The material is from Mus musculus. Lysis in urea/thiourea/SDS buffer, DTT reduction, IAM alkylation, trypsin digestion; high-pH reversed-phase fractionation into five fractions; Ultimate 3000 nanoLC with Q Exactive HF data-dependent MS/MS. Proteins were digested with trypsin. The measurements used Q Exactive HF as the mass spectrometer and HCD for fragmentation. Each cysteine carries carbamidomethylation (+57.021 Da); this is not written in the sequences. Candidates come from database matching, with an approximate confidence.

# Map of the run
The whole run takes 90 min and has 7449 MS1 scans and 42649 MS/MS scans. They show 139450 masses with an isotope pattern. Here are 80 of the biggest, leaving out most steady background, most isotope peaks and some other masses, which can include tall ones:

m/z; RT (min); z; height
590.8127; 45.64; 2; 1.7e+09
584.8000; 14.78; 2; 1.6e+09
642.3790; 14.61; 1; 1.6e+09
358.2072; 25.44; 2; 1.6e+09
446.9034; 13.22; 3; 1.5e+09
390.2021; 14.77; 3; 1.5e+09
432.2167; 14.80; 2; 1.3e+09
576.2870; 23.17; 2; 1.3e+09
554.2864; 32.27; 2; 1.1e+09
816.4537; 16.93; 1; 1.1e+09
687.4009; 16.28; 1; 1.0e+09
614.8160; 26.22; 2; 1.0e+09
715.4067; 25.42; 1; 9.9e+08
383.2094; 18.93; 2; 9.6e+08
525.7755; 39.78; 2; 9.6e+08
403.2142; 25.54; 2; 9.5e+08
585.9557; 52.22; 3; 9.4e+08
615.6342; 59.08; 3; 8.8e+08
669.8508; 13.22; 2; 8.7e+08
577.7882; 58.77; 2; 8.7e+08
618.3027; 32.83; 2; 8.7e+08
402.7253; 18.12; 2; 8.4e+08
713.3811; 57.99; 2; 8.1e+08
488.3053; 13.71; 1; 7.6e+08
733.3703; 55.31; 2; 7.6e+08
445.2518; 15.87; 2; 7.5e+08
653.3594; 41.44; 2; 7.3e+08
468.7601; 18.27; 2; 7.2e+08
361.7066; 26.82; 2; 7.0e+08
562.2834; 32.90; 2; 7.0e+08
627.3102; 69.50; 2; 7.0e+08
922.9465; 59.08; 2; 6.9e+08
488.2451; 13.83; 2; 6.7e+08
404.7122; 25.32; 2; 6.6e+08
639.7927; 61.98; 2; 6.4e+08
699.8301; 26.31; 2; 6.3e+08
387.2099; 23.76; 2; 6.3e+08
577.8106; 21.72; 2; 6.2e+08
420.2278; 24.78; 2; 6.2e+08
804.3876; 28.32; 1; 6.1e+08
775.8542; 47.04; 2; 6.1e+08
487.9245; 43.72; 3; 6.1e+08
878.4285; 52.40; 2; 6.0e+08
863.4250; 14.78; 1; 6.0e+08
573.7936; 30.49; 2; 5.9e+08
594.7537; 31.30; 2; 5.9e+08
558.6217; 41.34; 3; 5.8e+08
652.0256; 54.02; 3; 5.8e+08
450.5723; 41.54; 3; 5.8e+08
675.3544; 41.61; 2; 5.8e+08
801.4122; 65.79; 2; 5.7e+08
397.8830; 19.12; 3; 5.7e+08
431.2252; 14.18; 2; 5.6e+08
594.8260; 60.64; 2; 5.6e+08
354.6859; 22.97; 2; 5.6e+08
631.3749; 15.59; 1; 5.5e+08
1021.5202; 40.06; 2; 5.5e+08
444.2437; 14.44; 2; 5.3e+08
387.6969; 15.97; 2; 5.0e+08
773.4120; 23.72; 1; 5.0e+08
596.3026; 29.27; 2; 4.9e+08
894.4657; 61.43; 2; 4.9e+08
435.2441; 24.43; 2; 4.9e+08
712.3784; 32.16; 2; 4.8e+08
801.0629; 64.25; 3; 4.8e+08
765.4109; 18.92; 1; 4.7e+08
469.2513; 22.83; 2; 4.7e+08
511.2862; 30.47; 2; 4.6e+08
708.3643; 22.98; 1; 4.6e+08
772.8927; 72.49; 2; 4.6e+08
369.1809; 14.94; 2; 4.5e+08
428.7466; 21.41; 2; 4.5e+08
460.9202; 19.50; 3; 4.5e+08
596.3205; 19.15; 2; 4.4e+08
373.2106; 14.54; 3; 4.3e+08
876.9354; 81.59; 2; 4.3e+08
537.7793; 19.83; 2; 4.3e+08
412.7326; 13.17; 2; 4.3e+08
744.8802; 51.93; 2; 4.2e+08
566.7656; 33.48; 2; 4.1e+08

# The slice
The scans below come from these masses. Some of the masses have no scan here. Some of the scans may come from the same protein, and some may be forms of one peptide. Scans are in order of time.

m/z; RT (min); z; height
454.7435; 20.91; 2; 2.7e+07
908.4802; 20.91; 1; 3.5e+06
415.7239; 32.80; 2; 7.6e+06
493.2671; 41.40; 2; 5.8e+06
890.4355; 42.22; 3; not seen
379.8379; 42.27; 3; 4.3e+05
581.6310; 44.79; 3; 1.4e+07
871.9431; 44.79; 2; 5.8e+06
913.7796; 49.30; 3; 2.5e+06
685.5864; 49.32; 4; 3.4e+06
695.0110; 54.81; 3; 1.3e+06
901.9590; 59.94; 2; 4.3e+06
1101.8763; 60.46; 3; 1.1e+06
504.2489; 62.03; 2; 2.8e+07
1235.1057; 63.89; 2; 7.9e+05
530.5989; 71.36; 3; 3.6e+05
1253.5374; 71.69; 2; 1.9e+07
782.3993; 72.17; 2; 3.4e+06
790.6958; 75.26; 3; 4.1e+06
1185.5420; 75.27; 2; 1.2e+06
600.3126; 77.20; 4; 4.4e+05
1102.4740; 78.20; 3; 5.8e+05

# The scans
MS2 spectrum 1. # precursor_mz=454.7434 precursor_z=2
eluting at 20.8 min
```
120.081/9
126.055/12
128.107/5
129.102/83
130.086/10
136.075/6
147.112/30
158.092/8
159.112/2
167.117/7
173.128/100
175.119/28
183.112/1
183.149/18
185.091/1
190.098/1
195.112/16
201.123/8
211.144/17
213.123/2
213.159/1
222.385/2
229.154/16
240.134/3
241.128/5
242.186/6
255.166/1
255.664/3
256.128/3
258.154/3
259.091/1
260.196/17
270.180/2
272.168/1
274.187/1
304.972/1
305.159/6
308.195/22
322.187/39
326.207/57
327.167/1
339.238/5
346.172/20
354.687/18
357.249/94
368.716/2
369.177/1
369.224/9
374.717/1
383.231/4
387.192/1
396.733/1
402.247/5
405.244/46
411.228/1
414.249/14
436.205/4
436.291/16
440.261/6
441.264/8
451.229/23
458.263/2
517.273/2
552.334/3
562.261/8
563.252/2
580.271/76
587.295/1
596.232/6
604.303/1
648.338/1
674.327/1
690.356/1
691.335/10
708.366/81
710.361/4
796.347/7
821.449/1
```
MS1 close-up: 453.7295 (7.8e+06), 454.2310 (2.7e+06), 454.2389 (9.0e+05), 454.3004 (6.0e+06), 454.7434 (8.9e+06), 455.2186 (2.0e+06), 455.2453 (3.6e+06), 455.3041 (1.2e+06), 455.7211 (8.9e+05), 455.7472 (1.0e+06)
Possible sequences:
  SLKEEFR 99%
Peaks accounted for:
Imm-F: 120.081
y1-NH3: 158.092
a2: 173.128
y1: 175.119
b2-H2O: 183.112
b2: 201.123
int LK: 242.186
int EE: 259.091
y2-NH3: 305.159
y2: 322.187
y5-NH3++: 346.172
y5++: 354.687
y6++: 411.228
y3: 451.229
b4: 458.263
y4-H2O: 562.261
y4: 580.271
y5-H2O: 690.356
y5-NH3: 691.335
y5: 708.366
y6: 821.449

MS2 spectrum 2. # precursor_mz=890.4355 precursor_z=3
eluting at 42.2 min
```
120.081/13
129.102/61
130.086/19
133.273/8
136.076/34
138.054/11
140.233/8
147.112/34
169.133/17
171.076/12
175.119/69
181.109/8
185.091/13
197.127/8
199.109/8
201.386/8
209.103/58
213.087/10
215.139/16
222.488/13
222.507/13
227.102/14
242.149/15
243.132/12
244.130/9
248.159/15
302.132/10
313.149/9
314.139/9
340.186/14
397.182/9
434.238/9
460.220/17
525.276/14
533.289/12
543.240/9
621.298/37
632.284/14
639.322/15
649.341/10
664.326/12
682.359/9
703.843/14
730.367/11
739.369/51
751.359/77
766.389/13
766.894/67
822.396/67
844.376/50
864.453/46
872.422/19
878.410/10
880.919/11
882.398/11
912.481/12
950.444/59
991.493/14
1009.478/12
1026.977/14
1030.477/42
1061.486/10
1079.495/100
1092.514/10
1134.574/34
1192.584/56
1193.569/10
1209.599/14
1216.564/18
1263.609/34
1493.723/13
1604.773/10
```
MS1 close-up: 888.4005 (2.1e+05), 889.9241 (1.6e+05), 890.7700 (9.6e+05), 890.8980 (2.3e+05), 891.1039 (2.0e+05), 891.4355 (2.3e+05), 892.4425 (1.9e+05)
Possible sequences:
  HASTKPELPSQTEAIEQASTESATR 99%
Peaks accounted for:
y1: 175.119
a2: 181.109
int PS: 185.091
int PE-CO: 199.109
b2: 209.103
int EL-CO: 215.139
int PE: 227.102
int EL: 243.132
int TEA: 302.132
int PSQ: 313.149
int PEL: 340.186
b4: 397.182
y4: 434.238
b5: 525.276
int PSQTE: 543.240
b12++: 639.322
y6: 664.326
b13++: 703.843
b14-H2O++: 730.367
b14++: 739.369
b7: 751.359
y8: 822.396
b8: 864.453
y9: 950.444
y10-H2O: 1061.486
y10: 1079.495
y11: 1192.584
y12: 1263.609
y14: 1493.723

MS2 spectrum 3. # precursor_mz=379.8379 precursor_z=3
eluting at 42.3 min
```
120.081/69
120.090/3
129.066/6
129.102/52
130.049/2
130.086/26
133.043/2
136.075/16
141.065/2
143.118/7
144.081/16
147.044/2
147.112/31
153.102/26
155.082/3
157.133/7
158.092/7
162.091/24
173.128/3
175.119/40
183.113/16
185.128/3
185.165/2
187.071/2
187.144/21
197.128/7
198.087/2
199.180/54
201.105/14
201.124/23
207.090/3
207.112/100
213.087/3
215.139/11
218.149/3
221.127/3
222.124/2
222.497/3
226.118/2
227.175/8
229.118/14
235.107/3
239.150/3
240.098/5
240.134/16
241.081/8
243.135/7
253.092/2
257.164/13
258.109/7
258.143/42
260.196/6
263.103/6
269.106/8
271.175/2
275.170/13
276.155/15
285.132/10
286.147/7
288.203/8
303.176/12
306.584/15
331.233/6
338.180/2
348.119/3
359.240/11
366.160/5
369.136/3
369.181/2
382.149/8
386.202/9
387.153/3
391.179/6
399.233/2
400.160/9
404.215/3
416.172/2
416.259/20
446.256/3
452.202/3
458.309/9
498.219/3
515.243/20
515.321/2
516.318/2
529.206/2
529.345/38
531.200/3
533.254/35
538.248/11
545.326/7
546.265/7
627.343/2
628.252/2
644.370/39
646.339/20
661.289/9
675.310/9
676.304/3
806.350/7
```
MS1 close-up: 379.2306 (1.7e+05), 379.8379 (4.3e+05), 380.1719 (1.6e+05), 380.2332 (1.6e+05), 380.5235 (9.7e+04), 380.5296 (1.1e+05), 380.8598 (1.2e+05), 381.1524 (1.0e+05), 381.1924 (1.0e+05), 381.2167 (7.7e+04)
Possible sequences:
  SFPMHFDEK 99%
Peaks accounted for:
Imm-F: 120.081
y1-H2O: 129.102
y1-NH3: 130.086
y1: 147.112
a2: 207.112
b2: 235.107
y2-H2O: 258.143
y2: 276.155
int PMH: 366.160
y3: 391.179
int HFD: 400.160
int MHF: 416.172
y7++: 452.202
int HFDE: 529.206
int MHFD: 531.200
y4: 538.248
int PMHFD: 628.252
y5: 675.310
y6: 806.350

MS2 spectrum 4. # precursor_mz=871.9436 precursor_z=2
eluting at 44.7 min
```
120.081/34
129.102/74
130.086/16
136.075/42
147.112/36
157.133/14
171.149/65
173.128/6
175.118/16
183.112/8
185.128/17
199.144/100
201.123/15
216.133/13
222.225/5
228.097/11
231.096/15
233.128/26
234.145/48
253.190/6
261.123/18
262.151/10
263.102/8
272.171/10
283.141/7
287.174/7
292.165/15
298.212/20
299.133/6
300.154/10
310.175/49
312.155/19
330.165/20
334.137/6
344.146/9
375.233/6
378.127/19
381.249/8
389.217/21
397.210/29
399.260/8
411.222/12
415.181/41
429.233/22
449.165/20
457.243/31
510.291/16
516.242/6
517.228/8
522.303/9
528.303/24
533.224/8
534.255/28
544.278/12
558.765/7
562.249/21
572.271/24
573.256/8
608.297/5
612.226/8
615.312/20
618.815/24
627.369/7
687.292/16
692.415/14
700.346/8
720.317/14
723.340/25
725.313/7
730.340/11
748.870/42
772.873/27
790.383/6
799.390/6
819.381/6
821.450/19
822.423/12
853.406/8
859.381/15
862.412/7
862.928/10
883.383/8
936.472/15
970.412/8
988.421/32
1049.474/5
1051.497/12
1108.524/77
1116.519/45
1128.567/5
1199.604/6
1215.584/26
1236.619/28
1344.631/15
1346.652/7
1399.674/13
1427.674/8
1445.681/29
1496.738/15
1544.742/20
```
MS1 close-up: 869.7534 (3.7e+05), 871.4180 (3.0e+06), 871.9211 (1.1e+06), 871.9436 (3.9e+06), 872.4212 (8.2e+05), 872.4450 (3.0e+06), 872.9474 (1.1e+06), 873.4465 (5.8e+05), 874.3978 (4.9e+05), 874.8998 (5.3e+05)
Possible sequences:
  VVVTEVKEEDAFYSK 99%
Peaks accounted for:
Imm-F: 120.081
y1-H2O: 129.102
y1-NH3: 130.086
Imm-Y: 136.075
y1: 147.112
a2: 171.149
int VT-CO: 173.128
int VT-H2O: 183.112
b2: 199.144
int VT: 201.123
y2-H2O: 216.133
int TE: 231.096
y2: 234.145
b3: 298.212
int VTE-H2O: 312.155
int VTE: 330.165
int DAF: 334.137
b4-H2O: 381.249
y3: 397.210
b4: 399.260
int VVTE: 429.233
b5-H2O: 510.291
b5: 528.303
y4: 544.278
y9++: 558.765
y10++: 608.297
y5: 615.312
b6: 627.369
y12++: 723.340
y6: 730.340
y13++: 772.873
b14-NH3++: 790.383
y7: 859.381
y8-H2O: 970.412
y8: 988.421
y9: 1116.519
b10: 1128.567
b11: 1199.604
y10: 1215.584
y11: 1344.631
y12-H2O: 1427.674
y12: 1445.681
y13: 1544.742
Looks chimeric with: GSTPYKGDDEGIFISR [z=2] - y1 175.118, y2 262.151, y3 375.233, y4 522.303, y7 821.450, y8 936.472, y9 1051.497, y10 1108.524, y11 1236.619, y12 1399.674, y13 1496.738

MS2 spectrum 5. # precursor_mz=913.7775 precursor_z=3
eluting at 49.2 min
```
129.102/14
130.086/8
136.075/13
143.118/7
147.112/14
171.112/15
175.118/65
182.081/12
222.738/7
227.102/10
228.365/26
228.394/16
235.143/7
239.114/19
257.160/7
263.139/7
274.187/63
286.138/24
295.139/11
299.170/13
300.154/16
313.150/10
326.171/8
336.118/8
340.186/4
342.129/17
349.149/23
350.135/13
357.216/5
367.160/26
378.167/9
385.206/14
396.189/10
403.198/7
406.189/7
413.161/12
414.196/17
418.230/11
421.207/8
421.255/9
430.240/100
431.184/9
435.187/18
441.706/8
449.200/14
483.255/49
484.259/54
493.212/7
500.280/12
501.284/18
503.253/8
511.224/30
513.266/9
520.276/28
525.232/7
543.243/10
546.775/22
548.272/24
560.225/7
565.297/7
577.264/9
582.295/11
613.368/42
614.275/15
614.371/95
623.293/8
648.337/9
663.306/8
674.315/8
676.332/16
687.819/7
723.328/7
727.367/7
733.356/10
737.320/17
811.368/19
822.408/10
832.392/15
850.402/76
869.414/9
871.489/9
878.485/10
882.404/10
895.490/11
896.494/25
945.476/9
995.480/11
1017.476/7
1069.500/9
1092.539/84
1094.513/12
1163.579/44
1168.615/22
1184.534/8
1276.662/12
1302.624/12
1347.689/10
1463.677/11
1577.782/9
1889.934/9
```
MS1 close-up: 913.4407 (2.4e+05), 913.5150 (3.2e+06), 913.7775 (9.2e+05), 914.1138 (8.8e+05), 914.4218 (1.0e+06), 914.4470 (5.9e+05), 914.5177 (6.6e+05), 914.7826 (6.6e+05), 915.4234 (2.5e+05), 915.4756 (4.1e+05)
Possible sequences:
  HTSANPELPSQTEAIAPLAHEDPSAR 99%
Peaks accounted for:
y1: 175.118
b2: 239.114
int PSQ-H2O: 295.139
int PSQ: 313.150
int PEL: 340.186
int EDP: 342.129
int EAIA: 385.206
y7++: 406.189
int PSQT: 414.196
y4: 430.240
y8++: 441.706
b5-H2O: 493.212
b5: 511.224
int PSQTE: 543.243
y10++: 546.775
y11++: 582.295
int PSQTEA: 614.275
b12-H2O++: 623.293
int PLAHED: 663.306
y6: 674.315
b13-H2O++: 687.819
b14-H2O++: 723.328
b7: 737.320
y7: 811.368
a8: 822.408
b8-H2O: 832.392
b8: 850.402
y8: 882.404
y18++: 945.476
y9: 995.480
y10: 1092.539
y11: 1163.579
y12: 1276.662
y13: 1347.689
b14: 1463.677
y15: 1577.782
y18: 1889.934

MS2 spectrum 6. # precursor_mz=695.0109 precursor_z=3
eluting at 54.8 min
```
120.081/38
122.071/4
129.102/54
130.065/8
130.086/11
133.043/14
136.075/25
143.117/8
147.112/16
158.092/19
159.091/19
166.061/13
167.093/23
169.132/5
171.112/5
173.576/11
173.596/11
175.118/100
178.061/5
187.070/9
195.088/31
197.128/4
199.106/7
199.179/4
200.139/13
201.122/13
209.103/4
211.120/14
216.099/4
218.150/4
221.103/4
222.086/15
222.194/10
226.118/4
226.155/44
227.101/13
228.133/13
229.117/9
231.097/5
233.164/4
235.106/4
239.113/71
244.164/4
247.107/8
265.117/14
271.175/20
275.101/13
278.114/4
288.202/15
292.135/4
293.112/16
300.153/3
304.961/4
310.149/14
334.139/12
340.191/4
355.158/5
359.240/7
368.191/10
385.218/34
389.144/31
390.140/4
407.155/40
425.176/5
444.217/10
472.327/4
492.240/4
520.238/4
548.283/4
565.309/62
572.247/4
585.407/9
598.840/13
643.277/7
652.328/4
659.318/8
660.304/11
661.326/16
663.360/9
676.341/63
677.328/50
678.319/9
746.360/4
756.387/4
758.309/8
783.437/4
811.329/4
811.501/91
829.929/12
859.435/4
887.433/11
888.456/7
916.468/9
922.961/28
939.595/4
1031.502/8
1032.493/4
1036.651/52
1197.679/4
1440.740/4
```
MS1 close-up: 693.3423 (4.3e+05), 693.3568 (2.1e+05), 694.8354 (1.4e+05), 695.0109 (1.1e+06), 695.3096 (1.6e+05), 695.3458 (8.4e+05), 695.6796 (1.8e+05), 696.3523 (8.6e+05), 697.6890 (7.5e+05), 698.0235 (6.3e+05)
Possible sequences: no confident match

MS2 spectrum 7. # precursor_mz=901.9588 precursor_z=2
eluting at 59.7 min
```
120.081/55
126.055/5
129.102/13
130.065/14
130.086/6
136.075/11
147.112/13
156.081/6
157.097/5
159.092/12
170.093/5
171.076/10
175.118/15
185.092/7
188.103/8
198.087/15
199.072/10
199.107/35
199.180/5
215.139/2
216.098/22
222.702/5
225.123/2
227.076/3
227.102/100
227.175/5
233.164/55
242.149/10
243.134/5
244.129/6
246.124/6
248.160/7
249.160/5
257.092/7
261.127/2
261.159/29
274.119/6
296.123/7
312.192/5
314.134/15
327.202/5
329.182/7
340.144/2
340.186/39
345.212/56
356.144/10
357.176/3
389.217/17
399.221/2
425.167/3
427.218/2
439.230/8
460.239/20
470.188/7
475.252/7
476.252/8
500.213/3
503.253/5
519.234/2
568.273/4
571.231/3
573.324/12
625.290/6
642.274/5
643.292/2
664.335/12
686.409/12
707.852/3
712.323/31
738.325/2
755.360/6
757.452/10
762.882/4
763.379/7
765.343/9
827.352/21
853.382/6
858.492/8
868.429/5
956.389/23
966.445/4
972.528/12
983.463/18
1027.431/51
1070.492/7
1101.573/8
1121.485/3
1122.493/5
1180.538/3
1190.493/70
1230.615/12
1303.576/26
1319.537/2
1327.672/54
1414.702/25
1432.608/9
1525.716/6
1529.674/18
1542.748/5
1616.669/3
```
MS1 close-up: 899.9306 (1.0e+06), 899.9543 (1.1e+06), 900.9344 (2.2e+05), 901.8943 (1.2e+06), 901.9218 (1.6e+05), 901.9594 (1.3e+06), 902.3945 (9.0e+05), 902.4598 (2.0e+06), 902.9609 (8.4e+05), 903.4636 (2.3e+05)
Possible sequences:
  FLQSPEENTALLDPTK 99%
Peaks accounted for:
Imm-F: 120.081
y1-H2O: 129.102
y1-NH3: 130.086
y1: 147.112
a2: 233.164
y2: 248.160
b2: 261.159
int SPE-H2O: 296.123
int SPE: 314.134
y3-H2O: 327.202
int LQS: 329.182
y3: 345.212
int PEE: 356.144
b3: 389.217
int LDPT: 427.218
y4: 460.239
int PEEN: 470.188
b4: 476.252
int PEENT: 571.231
y5: 573.324
int PEENTA: 642.274
y12++: 664.335
y6: 686.409
y13++: 707.852
y7: 757.452
y14-H2O++: 762.882
y14-NH3++: 763.379
y8: 858.492
y9: 972.528
y10: 1101.573
y12: 1327.672
y13: 1414.702
y14-NH3: 1525.716
y14: 1542.748

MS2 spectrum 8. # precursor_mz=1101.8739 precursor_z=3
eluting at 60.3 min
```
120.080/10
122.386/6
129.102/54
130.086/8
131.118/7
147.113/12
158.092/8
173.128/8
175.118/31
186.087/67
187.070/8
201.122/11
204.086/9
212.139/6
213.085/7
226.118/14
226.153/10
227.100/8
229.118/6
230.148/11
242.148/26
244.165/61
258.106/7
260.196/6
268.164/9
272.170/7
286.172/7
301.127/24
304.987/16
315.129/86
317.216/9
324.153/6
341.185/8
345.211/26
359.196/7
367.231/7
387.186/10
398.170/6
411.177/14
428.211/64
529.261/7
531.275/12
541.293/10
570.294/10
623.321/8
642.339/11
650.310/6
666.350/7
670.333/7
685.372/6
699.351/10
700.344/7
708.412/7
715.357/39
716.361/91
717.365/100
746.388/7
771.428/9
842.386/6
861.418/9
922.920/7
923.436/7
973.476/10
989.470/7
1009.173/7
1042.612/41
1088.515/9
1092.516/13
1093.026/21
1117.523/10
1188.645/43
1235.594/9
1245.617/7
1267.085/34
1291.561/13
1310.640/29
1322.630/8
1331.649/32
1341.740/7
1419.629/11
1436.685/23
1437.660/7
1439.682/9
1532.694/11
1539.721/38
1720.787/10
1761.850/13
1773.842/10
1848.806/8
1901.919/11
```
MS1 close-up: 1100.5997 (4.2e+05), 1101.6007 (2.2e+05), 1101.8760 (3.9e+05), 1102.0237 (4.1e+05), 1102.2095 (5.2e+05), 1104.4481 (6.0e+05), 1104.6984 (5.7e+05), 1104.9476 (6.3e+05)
Possible sequences:
  NAEILTKPQFQAIQCAEDKQDETLGETPK via the M+1 peak 99%
Peaks accounted for:
Imm-F: 120.080
y1-H2O: 129.102
y1-NH3: 130.086
y1: 147.113
a2: 158.092
b2: 186.087
y2-H2O: 226.153
y4-NH3++: 229.118
y2: 244.165
b3: 315.129
y3: 345.211
b4-NH3: 411.177
b4: 428.211
y5: 531.275
b5: 541.293
y11++: 623.321
b6: 642.339
y9: 989.470
y10: 1117.523
y11: 1245.617
y22++: 1267.085
y23-NH3++: 1322.630
b12: 1341.740
y15: 1720.787
y16: 1848.806

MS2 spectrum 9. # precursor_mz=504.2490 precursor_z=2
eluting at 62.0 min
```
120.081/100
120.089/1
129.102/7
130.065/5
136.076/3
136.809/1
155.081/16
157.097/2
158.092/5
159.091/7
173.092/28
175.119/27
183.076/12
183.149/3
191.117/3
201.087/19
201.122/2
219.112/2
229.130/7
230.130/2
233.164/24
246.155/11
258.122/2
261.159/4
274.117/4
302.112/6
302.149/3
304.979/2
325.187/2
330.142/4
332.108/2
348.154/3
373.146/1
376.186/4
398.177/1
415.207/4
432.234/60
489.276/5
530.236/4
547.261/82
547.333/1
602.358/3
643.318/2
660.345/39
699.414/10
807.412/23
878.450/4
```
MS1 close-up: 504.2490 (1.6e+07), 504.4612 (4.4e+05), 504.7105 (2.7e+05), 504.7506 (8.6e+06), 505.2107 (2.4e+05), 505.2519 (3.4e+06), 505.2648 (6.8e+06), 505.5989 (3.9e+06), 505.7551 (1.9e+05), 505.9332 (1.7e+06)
Possible sequences:
  EAFIDWAR 99%
Peaks accounted for:
Imm-F: 120.081
y1-NH3: 158.092
Imm-W: 159.091
a2: 173.092
y1: 175.119
b2-H2O: 183.076
int AF-CO: 191.117
b2: 201.087
int AF: 219.112
y2-NH3: 229.130
int WA-CO: 230.130
int FI-CO: 233.164
y2: 246.155
int WA: 258.122
int FI: 261.159
int DW-CO: 274.117
int DW: 302.112
b3-H2O: 330.142
b3: 348.154
int FID: 376.186
y3-NH3: 415.207
y3: 432.234
y4-NH3: 530.236
y4: 547.261
y5-NH3: 643.318
y5: 660.345
y6: 807.412
y7: 878.450

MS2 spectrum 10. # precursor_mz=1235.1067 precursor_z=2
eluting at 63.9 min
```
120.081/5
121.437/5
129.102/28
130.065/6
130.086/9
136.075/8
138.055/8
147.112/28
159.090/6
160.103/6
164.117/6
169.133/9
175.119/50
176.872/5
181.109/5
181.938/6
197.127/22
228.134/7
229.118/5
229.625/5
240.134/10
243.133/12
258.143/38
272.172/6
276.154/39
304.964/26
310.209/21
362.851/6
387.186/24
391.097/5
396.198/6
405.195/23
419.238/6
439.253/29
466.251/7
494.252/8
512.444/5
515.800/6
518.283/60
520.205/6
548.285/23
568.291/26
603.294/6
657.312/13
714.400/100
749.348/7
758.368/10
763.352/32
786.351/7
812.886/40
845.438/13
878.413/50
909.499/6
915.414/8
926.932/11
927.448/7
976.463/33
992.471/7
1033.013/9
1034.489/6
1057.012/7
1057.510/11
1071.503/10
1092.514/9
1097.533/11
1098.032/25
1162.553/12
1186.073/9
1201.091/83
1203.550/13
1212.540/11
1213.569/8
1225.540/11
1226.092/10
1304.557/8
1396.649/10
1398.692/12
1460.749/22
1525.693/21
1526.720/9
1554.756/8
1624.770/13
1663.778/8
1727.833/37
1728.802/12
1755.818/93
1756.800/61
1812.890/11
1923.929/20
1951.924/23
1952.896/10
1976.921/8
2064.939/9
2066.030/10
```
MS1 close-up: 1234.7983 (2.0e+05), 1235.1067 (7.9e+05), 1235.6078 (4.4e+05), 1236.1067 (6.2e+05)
Possible sequences:
  VWAHYEERPVEEVMPVLEEK 99%
Peaks accounted for:
y1-H2O: 129.102
y1-NH3: 130.086
Imm-Y: 136.075
y1: 147.112
Imm-W: 159.090
int PV-CO: 169.133
int PV: 197.127
int VE: 229.118
int LE: 243.133
y2-H2O: 258.143
y2: 276.154
int PVL: 310.209
y3-H2O: 387.186
y3: 405.195
int PVLE: 439.253
a4: 466.251
b4: 494.252
y4: 518.283
int PVLEE: 568.291
b5: 657.312
y6: 714.400
b12++: 763.352
b6: 786.351
b13++: 812.886
y7: 845.438
b14++: 878.413
b15++: 926.932
b16++: 976.463
b17++: 1033.013
y17++: 1057.012
y17++ iso1: 1057.510
b8: 1071.503
b18++: 1097.533
b18++ iso1: 1098.032
precursor-H2O++: 1226.092
b11: 1396.649
y12: 1398.692
b12: 1525.693
b13: 1624.770
b14: 1755.818
y15: 1812.890
a16: 1923.929
b16: 1951.924

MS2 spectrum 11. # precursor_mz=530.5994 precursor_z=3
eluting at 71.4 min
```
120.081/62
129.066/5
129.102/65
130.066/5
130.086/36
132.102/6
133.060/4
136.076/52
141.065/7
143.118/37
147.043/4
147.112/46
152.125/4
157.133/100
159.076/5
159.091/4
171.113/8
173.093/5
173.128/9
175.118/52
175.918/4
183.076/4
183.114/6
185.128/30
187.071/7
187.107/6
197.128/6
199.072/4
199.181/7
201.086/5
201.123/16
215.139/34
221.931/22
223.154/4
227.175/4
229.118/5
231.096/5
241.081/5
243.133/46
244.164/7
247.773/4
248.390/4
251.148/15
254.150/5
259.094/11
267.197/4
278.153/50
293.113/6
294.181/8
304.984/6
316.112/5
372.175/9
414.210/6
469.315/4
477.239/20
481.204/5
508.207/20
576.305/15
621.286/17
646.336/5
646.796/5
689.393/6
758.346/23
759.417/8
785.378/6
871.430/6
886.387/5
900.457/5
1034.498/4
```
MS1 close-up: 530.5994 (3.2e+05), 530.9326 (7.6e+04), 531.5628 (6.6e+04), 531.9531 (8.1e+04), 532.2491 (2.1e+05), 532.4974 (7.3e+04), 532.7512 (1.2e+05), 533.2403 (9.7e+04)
Possible sequences:
  AIIEEYLHLN[Deamidated]DMK 95%
Peaks accounted for:
y1-H2O: 129.102
y1-NH3: 130.086
Imm-Y: 136.076
y1: 147.112
a2: 157.133
b2: 185.128
y2: 278.153
int IEE: 372.175
int YLH: 414.210
int HLN[Deamidated]D: 481.204
y4: 508.207
y5: 621.286
y10++: 646.796
y6: 758.346
y7: 871.430
y8: 1034.498

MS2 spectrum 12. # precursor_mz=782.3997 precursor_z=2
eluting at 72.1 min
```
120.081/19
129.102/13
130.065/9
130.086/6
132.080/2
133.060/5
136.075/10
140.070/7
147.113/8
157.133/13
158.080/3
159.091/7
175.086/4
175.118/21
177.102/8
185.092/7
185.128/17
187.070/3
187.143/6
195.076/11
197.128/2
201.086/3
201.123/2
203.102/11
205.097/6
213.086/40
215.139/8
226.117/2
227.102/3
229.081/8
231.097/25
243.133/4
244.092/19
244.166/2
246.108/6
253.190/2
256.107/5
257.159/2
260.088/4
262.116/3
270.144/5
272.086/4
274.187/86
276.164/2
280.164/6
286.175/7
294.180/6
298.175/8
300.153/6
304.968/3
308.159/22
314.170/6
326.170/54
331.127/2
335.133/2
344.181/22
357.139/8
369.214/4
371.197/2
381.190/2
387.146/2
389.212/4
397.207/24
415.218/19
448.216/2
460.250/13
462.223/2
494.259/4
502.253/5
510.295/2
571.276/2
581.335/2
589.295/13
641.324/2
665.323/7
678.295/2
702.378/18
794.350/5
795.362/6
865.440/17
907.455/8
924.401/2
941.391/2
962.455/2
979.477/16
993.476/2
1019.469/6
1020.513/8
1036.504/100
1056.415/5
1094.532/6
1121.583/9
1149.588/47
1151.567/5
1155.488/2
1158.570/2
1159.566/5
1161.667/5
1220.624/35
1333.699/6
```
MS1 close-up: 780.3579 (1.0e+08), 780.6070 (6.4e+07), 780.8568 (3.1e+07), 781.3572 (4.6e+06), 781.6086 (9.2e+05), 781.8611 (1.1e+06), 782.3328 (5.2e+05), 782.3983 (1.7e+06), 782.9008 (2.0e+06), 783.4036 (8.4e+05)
Possible sequences:
  ETIALGNYLEADVR 99%
Peaks accounted for:
Imm-Y: 136.075
int IA-CO: 157.133
y1: 175.118
int IA: 185.128
int AD: 187.070
int TI-CO: 187.143
int TI-H2O: 197.128
int EA: 201.086
a2: 203.102
b2-H2O: 213.086
int TI: 215.139
b2: 231.097
int LE: 243.133
y2-NH3: 257.159
y2: 274.187
int TIA: 286.175
int LEA: 314.170
b3-H2O: 326.170
int GNY: 335.133
b3: 344.181
y3: 389.212
b4-H2O: 397.207
b4: 415.218
int LGNY: 448.216
y4: 460.250
b5-H2O: 510.295
y5-H2O: 571.276
y5: 589.295
y6: 702.378
y7: 865.440
y8-NH3: 962.455
y8: 979.477
y9-NH3: 1019.469
y9: 1036.504
y10: 1149.588
b11-NH3: 1158.570
y11: 1220.624
y12: 1333.699

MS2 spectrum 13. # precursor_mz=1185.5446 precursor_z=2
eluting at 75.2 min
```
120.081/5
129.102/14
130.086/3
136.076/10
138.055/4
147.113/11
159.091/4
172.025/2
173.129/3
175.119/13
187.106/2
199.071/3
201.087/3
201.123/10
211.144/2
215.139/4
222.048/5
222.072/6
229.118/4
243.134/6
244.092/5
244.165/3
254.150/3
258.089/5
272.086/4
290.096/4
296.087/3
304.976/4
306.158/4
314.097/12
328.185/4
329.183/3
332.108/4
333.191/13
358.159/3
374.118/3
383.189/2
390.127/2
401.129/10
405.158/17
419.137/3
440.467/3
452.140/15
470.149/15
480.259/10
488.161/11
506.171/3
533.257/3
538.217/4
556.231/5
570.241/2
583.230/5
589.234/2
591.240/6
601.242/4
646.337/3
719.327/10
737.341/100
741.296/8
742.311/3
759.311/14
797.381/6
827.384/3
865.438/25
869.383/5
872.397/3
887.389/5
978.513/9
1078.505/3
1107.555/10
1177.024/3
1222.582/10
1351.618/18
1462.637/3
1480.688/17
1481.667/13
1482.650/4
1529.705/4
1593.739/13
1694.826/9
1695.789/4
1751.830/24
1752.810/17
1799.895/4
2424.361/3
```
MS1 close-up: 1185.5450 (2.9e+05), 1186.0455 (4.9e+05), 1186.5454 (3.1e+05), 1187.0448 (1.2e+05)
Possible sequences:
  ESDSSLGTLEEDELKPCFWK 99%
Peaks accounted for:
Imm-F: 120.081
y1-H2O: 129.102
y1-NH3: 130.086
y1: 147.113
Imm-W: 159.091
int SL-CO: 173.129
b2-H2O: 199.071
int SL: 201.123
int TL: 215.139
int LE: 243.134
int PC: 258.089
int SDS-H2O: 272.086
int SDS: 290.096
b3-H2O: 314.097
b3: 332.108
y2: 333.191
int DEL: 358.159
int EED: 374.118
b4-H2O: 401.129
int PCF: 405.158
b4: 419.137
y3: 480.259
b5-H2O: 488.161
b5: 506.171
int PCFW: 591.240
b6-H2O: 601.242
y5: 737.341
b8-H2O: 759.311
y12++: 797.381
y6: 865.438
b9-H2O: 872.397
y7: 978.513
y8: 1107.555
precursor-NH3++: 1177.024
y9: 1222.582
y10: 1351.618
y11: 1480.688
y12: 1593.739
y13: 1694.826
y14: 1751.830

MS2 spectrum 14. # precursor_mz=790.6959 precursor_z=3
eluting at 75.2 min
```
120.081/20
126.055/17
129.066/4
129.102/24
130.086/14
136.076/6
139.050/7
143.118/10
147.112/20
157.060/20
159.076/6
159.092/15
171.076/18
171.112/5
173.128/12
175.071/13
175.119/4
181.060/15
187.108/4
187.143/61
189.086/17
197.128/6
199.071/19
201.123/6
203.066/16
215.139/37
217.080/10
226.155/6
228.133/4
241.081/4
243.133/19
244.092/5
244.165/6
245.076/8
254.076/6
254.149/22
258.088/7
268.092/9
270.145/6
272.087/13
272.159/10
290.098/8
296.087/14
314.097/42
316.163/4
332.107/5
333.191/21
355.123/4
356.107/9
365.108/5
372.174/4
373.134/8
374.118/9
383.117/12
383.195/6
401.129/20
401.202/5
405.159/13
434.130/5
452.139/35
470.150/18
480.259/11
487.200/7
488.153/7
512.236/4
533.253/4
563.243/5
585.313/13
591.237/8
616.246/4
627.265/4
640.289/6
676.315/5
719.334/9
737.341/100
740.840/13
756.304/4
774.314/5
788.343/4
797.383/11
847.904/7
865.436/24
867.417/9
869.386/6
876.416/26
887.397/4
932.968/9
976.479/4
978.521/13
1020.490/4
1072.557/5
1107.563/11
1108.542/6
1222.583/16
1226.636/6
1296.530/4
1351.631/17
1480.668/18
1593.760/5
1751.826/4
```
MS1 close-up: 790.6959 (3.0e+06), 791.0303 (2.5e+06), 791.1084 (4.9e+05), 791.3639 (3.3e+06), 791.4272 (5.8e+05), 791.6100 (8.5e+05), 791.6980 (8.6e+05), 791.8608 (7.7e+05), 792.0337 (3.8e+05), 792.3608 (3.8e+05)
Same neutral mass as scan 13, at another charge and at about the same time. Shared peaks include scan 13's y7, y8, y9, y10, y11, y12, y12++ and y14.
Possible sequences:
  ESDSSLGTLEEDELKPCFWK 99%
Peaks accounted for:
Imm-F: 120.081
y1-H2O: 129.102
y1-NH3: 130.086
int LG-CO: 143.118
y1: 147.112
int SS-H2O: 157.060
int GT: 159.076
Imm-W: 159.092
int LG: 171.112
int SL-CO: 173.128
int SS: 175.071
int TL-CO: 187.143
a2: 189.086
int TL-H2O: 197.128
b2-H2O: 199.071
int SL: 201.123
int SD: 203.066
int TL: 215.139
b2: 217.080
int KP: 226.155
int LE: 243.133
int ED: 245.076
int LGT-H2O: 254.149
int PC: 258.088
int SDS-H2O: 272.087
int LGT: 272.159
int SDS: 290.098
b3-H2O: 314.097
y2-NH3: 316.163
b3: 332.107
y2: 333.191
int EED-H2O: 356.107
int LEE: 372.174
int EED: 374.118
b4-H2O: 401.129
int GTLE: 401.202
int PCF: 405.159
y3: 480.259
int LEED: 487.200
int KPCF: 533.253
int PCFW: 591.237
y4: 640.289
y10++: 676.315
y5: 737.341
y11++: 740.840
y12++: 797.383
y13++: 847.904
y6: 865.436
y14-H2O++: 867.417
y14++: 876.416
y16++: 976.479
y7: 978.521
y8: 1107.563
y9: 1222.583
y10: 1351.631
y11: 1480.668
y12: 1593.760
y14: 1751.826

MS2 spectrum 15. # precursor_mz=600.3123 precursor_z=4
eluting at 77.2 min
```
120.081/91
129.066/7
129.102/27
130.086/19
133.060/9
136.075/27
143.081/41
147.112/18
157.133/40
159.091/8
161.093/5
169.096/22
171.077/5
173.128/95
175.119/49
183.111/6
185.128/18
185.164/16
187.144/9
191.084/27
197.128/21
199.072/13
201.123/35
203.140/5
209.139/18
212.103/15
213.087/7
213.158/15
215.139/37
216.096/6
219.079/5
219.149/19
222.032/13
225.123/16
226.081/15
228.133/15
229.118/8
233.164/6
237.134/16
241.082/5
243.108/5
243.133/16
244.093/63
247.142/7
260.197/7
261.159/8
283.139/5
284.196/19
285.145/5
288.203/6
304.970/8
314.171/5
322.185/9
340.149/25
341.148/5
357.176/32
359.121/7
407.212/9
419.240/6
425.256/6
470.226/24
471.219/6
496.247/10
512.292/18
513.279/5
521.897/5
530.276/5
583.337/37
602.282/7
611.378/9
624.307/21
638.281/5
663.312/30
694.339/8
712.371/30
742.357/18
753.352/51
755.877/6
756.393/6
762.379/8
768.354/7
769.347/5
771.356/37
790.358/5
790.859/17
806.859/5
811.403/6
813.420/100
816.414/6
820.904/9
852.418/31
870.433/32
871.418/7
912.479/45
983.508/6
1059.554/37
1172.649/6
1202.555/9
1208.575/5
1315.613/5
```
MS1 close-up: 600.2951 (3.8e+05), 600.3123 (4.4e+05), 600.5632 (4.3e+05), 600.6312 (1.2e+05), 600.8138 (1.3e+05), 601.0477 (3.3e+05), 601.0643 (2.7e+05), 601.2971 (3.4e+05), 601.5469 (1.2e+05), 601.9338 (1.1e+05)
Possible sequences:
  EIDRQEVINELFVTEASHLR 99%
Peaks accounted for:
Imm-F: 120.081
int VT-CO: 173.128
y1: 175.119
int VT-H2O: 183.111
int VI-CO: 185.164
int VT: 201.123
int VI: 213.158
a2: 215.139
int NE-CO: 216.096
int FV-CO: 219.149
b2-H2O: 225.123
int NE-H2O: 226.081
int IN: 228.133
int ID: 229.118
int LF-CO: 233.164
b2: 243.133
int NE: 244.093
int FV: 247.142
int LF: 261.159
y2: 288.203
b3-H2O: 340.149
int QEV: 357.176
y7++: 407.212
y3: 425.256
b4-H2O: 496.247
y4: 512.292
int IDRQ: 513.279
y9++: 530.276
y5: 583.337
b5-H2O: 624.307
y6: 712.371
b6-H2O: 753.352
y13-NH3++: 756.393
b6: 771.356
y7: 813.420
b7-H2O: 852.418
b7: 870.433
y8: 912.479
b8: 983.508
y9: 1059.554
y10: 1172.649
b10-H2O: 1208.575

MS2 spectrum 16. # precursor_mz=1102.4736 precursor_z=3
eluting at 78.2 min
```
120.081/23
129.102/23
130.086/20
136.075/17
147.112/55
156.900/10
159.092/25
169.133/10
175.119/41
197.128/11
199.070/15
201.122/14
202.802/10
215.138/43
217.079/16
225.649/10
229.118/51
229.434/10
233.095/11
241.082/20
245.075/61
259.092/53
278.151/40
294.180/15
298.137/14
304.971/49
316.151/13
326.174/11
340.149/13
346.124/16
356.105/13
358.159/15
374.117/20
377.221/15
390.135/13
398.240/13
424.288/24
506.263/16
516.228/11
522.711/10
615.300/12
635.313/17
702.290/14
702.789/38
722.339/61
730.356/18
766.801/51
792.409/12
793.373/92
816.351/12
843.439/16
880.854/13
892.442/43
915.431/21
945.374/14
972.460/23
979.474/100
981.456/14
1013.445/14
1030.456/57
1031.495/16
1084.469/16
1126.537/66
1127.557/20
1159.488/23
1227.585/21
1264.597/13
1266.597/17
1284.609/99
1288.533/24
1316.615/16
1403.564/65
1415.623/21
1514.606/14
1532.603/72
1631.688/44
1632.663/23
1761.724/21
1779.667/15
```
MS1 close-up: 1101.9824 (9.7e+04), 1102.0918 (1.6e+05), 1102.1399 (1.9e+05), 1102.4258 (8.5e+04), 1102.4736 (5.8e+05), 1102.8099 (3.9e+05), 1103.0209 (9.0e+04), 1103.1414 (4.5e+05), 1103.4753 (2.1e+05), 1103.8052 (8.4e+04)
Possible sequences:
  ELTDRNWDEEDEVEEMGTFSVASEEVMK via the M+1 peak 99%
Peaks accounted for:
Imm-F: 120.081
y1-H2O: 129.102
y1-NH3: 130.086
y1: 147.112
Imm-W: 159.092
int TD-H2O: 199.070
int EV-CO: 201.122
a2: 215.138
int TD: 217.079
int EV: 229.118
int EE-H2O: 241.082
int DE: 245.075
int EE: 259.092
y2: 278.151
b3-H2O: 326.174
int EVE-H2O: 340.149
int SEE: 346.124
int DEE-H2O: 356.105
int EVE: 358.159
int DEE: 374.117
y3: 377.221
int EEM: 390.135
y4: 506.263
b5: 615.300
y5: 635.313
b11++: 702.290
b11++ iso1: 702.789
y6: 722.339
b12++: 766.801
y7: 793.373
b13++: 816.351
b14++: 880.854
y8: 892.442
b7: 915.431
b15++: 945.374
y9: 979.474
b8-NH3: 1013.445
b8: 1030.456
y10: 1126.537
b9: 1159.488
y11: 1227.585
y12-H2O: 1266.597
y12: 1284.609
b10: 1288.533
b11: 1403.564
b12-H2O: 1514.606
b12: 1532.603
b13: 1631.688

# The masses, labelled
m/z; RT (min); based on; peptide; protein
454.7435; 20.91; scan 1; SLKEEFR; Ero1b
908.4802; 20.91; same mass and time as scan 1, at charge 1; SLKEEFR; Ero1b
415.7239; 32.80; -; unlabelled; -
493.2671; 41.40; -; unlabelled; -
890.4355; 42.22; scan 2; HASTKPELPSQTEAIEQASTESATR; Dcaf6
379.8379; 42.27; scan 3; SFPMHFDEK; Ero1b
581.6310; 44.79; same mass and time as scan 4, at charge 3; VVVTEVKEEDAFYSK; Nup50
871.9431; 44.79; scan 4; VVVTEVKEEDAFYSK; Nup50
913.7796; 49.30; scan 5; HTSANPELPSQTEAIAPLAHEDPSAR; Dcaf6
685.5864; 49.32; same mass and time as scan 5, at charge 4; HTSANPELPSQTEAIAPLAHEDPSAR; Dcaf6
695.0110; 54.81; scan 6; unlabelled; -
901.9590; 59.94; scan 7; FLQSPEENTALLDPTK; Tex14
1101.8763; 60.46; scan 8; NAEILTKPQFQAIQCAEDKQDETLGETPK via the M+1 peak; Tex14
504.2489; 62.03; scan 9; EAFIDWAR; Ero1b
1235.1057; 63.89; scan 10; VWAHYEERPVEEVMPVLEEK; Snd1
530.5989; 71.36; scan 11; AIIEEYLHLN[Deamidated]DMK; Eif4g1
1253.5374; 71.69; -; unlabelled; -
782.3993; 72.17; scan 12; ETIALGNYLEADVR; Tex14
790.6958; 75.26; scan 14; ESDSSLGTLEEDELKPCFWK; Tex14
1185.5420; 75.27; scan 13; ESDSSLGTLEEDELKPCFWK; Tex14
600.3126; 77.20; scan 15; EIDRQEVINELFVTEASHLR; Arhgef11
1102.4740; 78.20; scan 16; ELTDRNWDEEDEVEEMGTFSVASEEVMK via the M+1 peak; Nup50

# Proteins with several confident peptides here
- Scans 1, 3 and 9: 3 peptides of ERO1-like protein beta (Ero1b, Q8R2E9). These scans cover residues 149-156, 352-360 and 372-378 of its 467 residues.
- Scans 2 and 5: 2 peptides of DDB1- and CUL4-associated factor 6 (Dcaf6, Q9DC22). These scans cover residues 613-663 of its 876 residues.
- Scans 4 and 16: 2 peptides of Nuclear pore complex protein Nup50 (Nup50, Q9JIH2). These scans cover residues 9-36 and 345-359 of its 466 residues.
- Scans 7, 8, 12, 13 and 14: 4 peptides of Inactive serine/threonine-protein kinase TEX14 (Tex14, Q7M6U3). These scans cover residues 460-473, 1093-1121, 1366-1381 and 1411-1430 of its 1450 residues.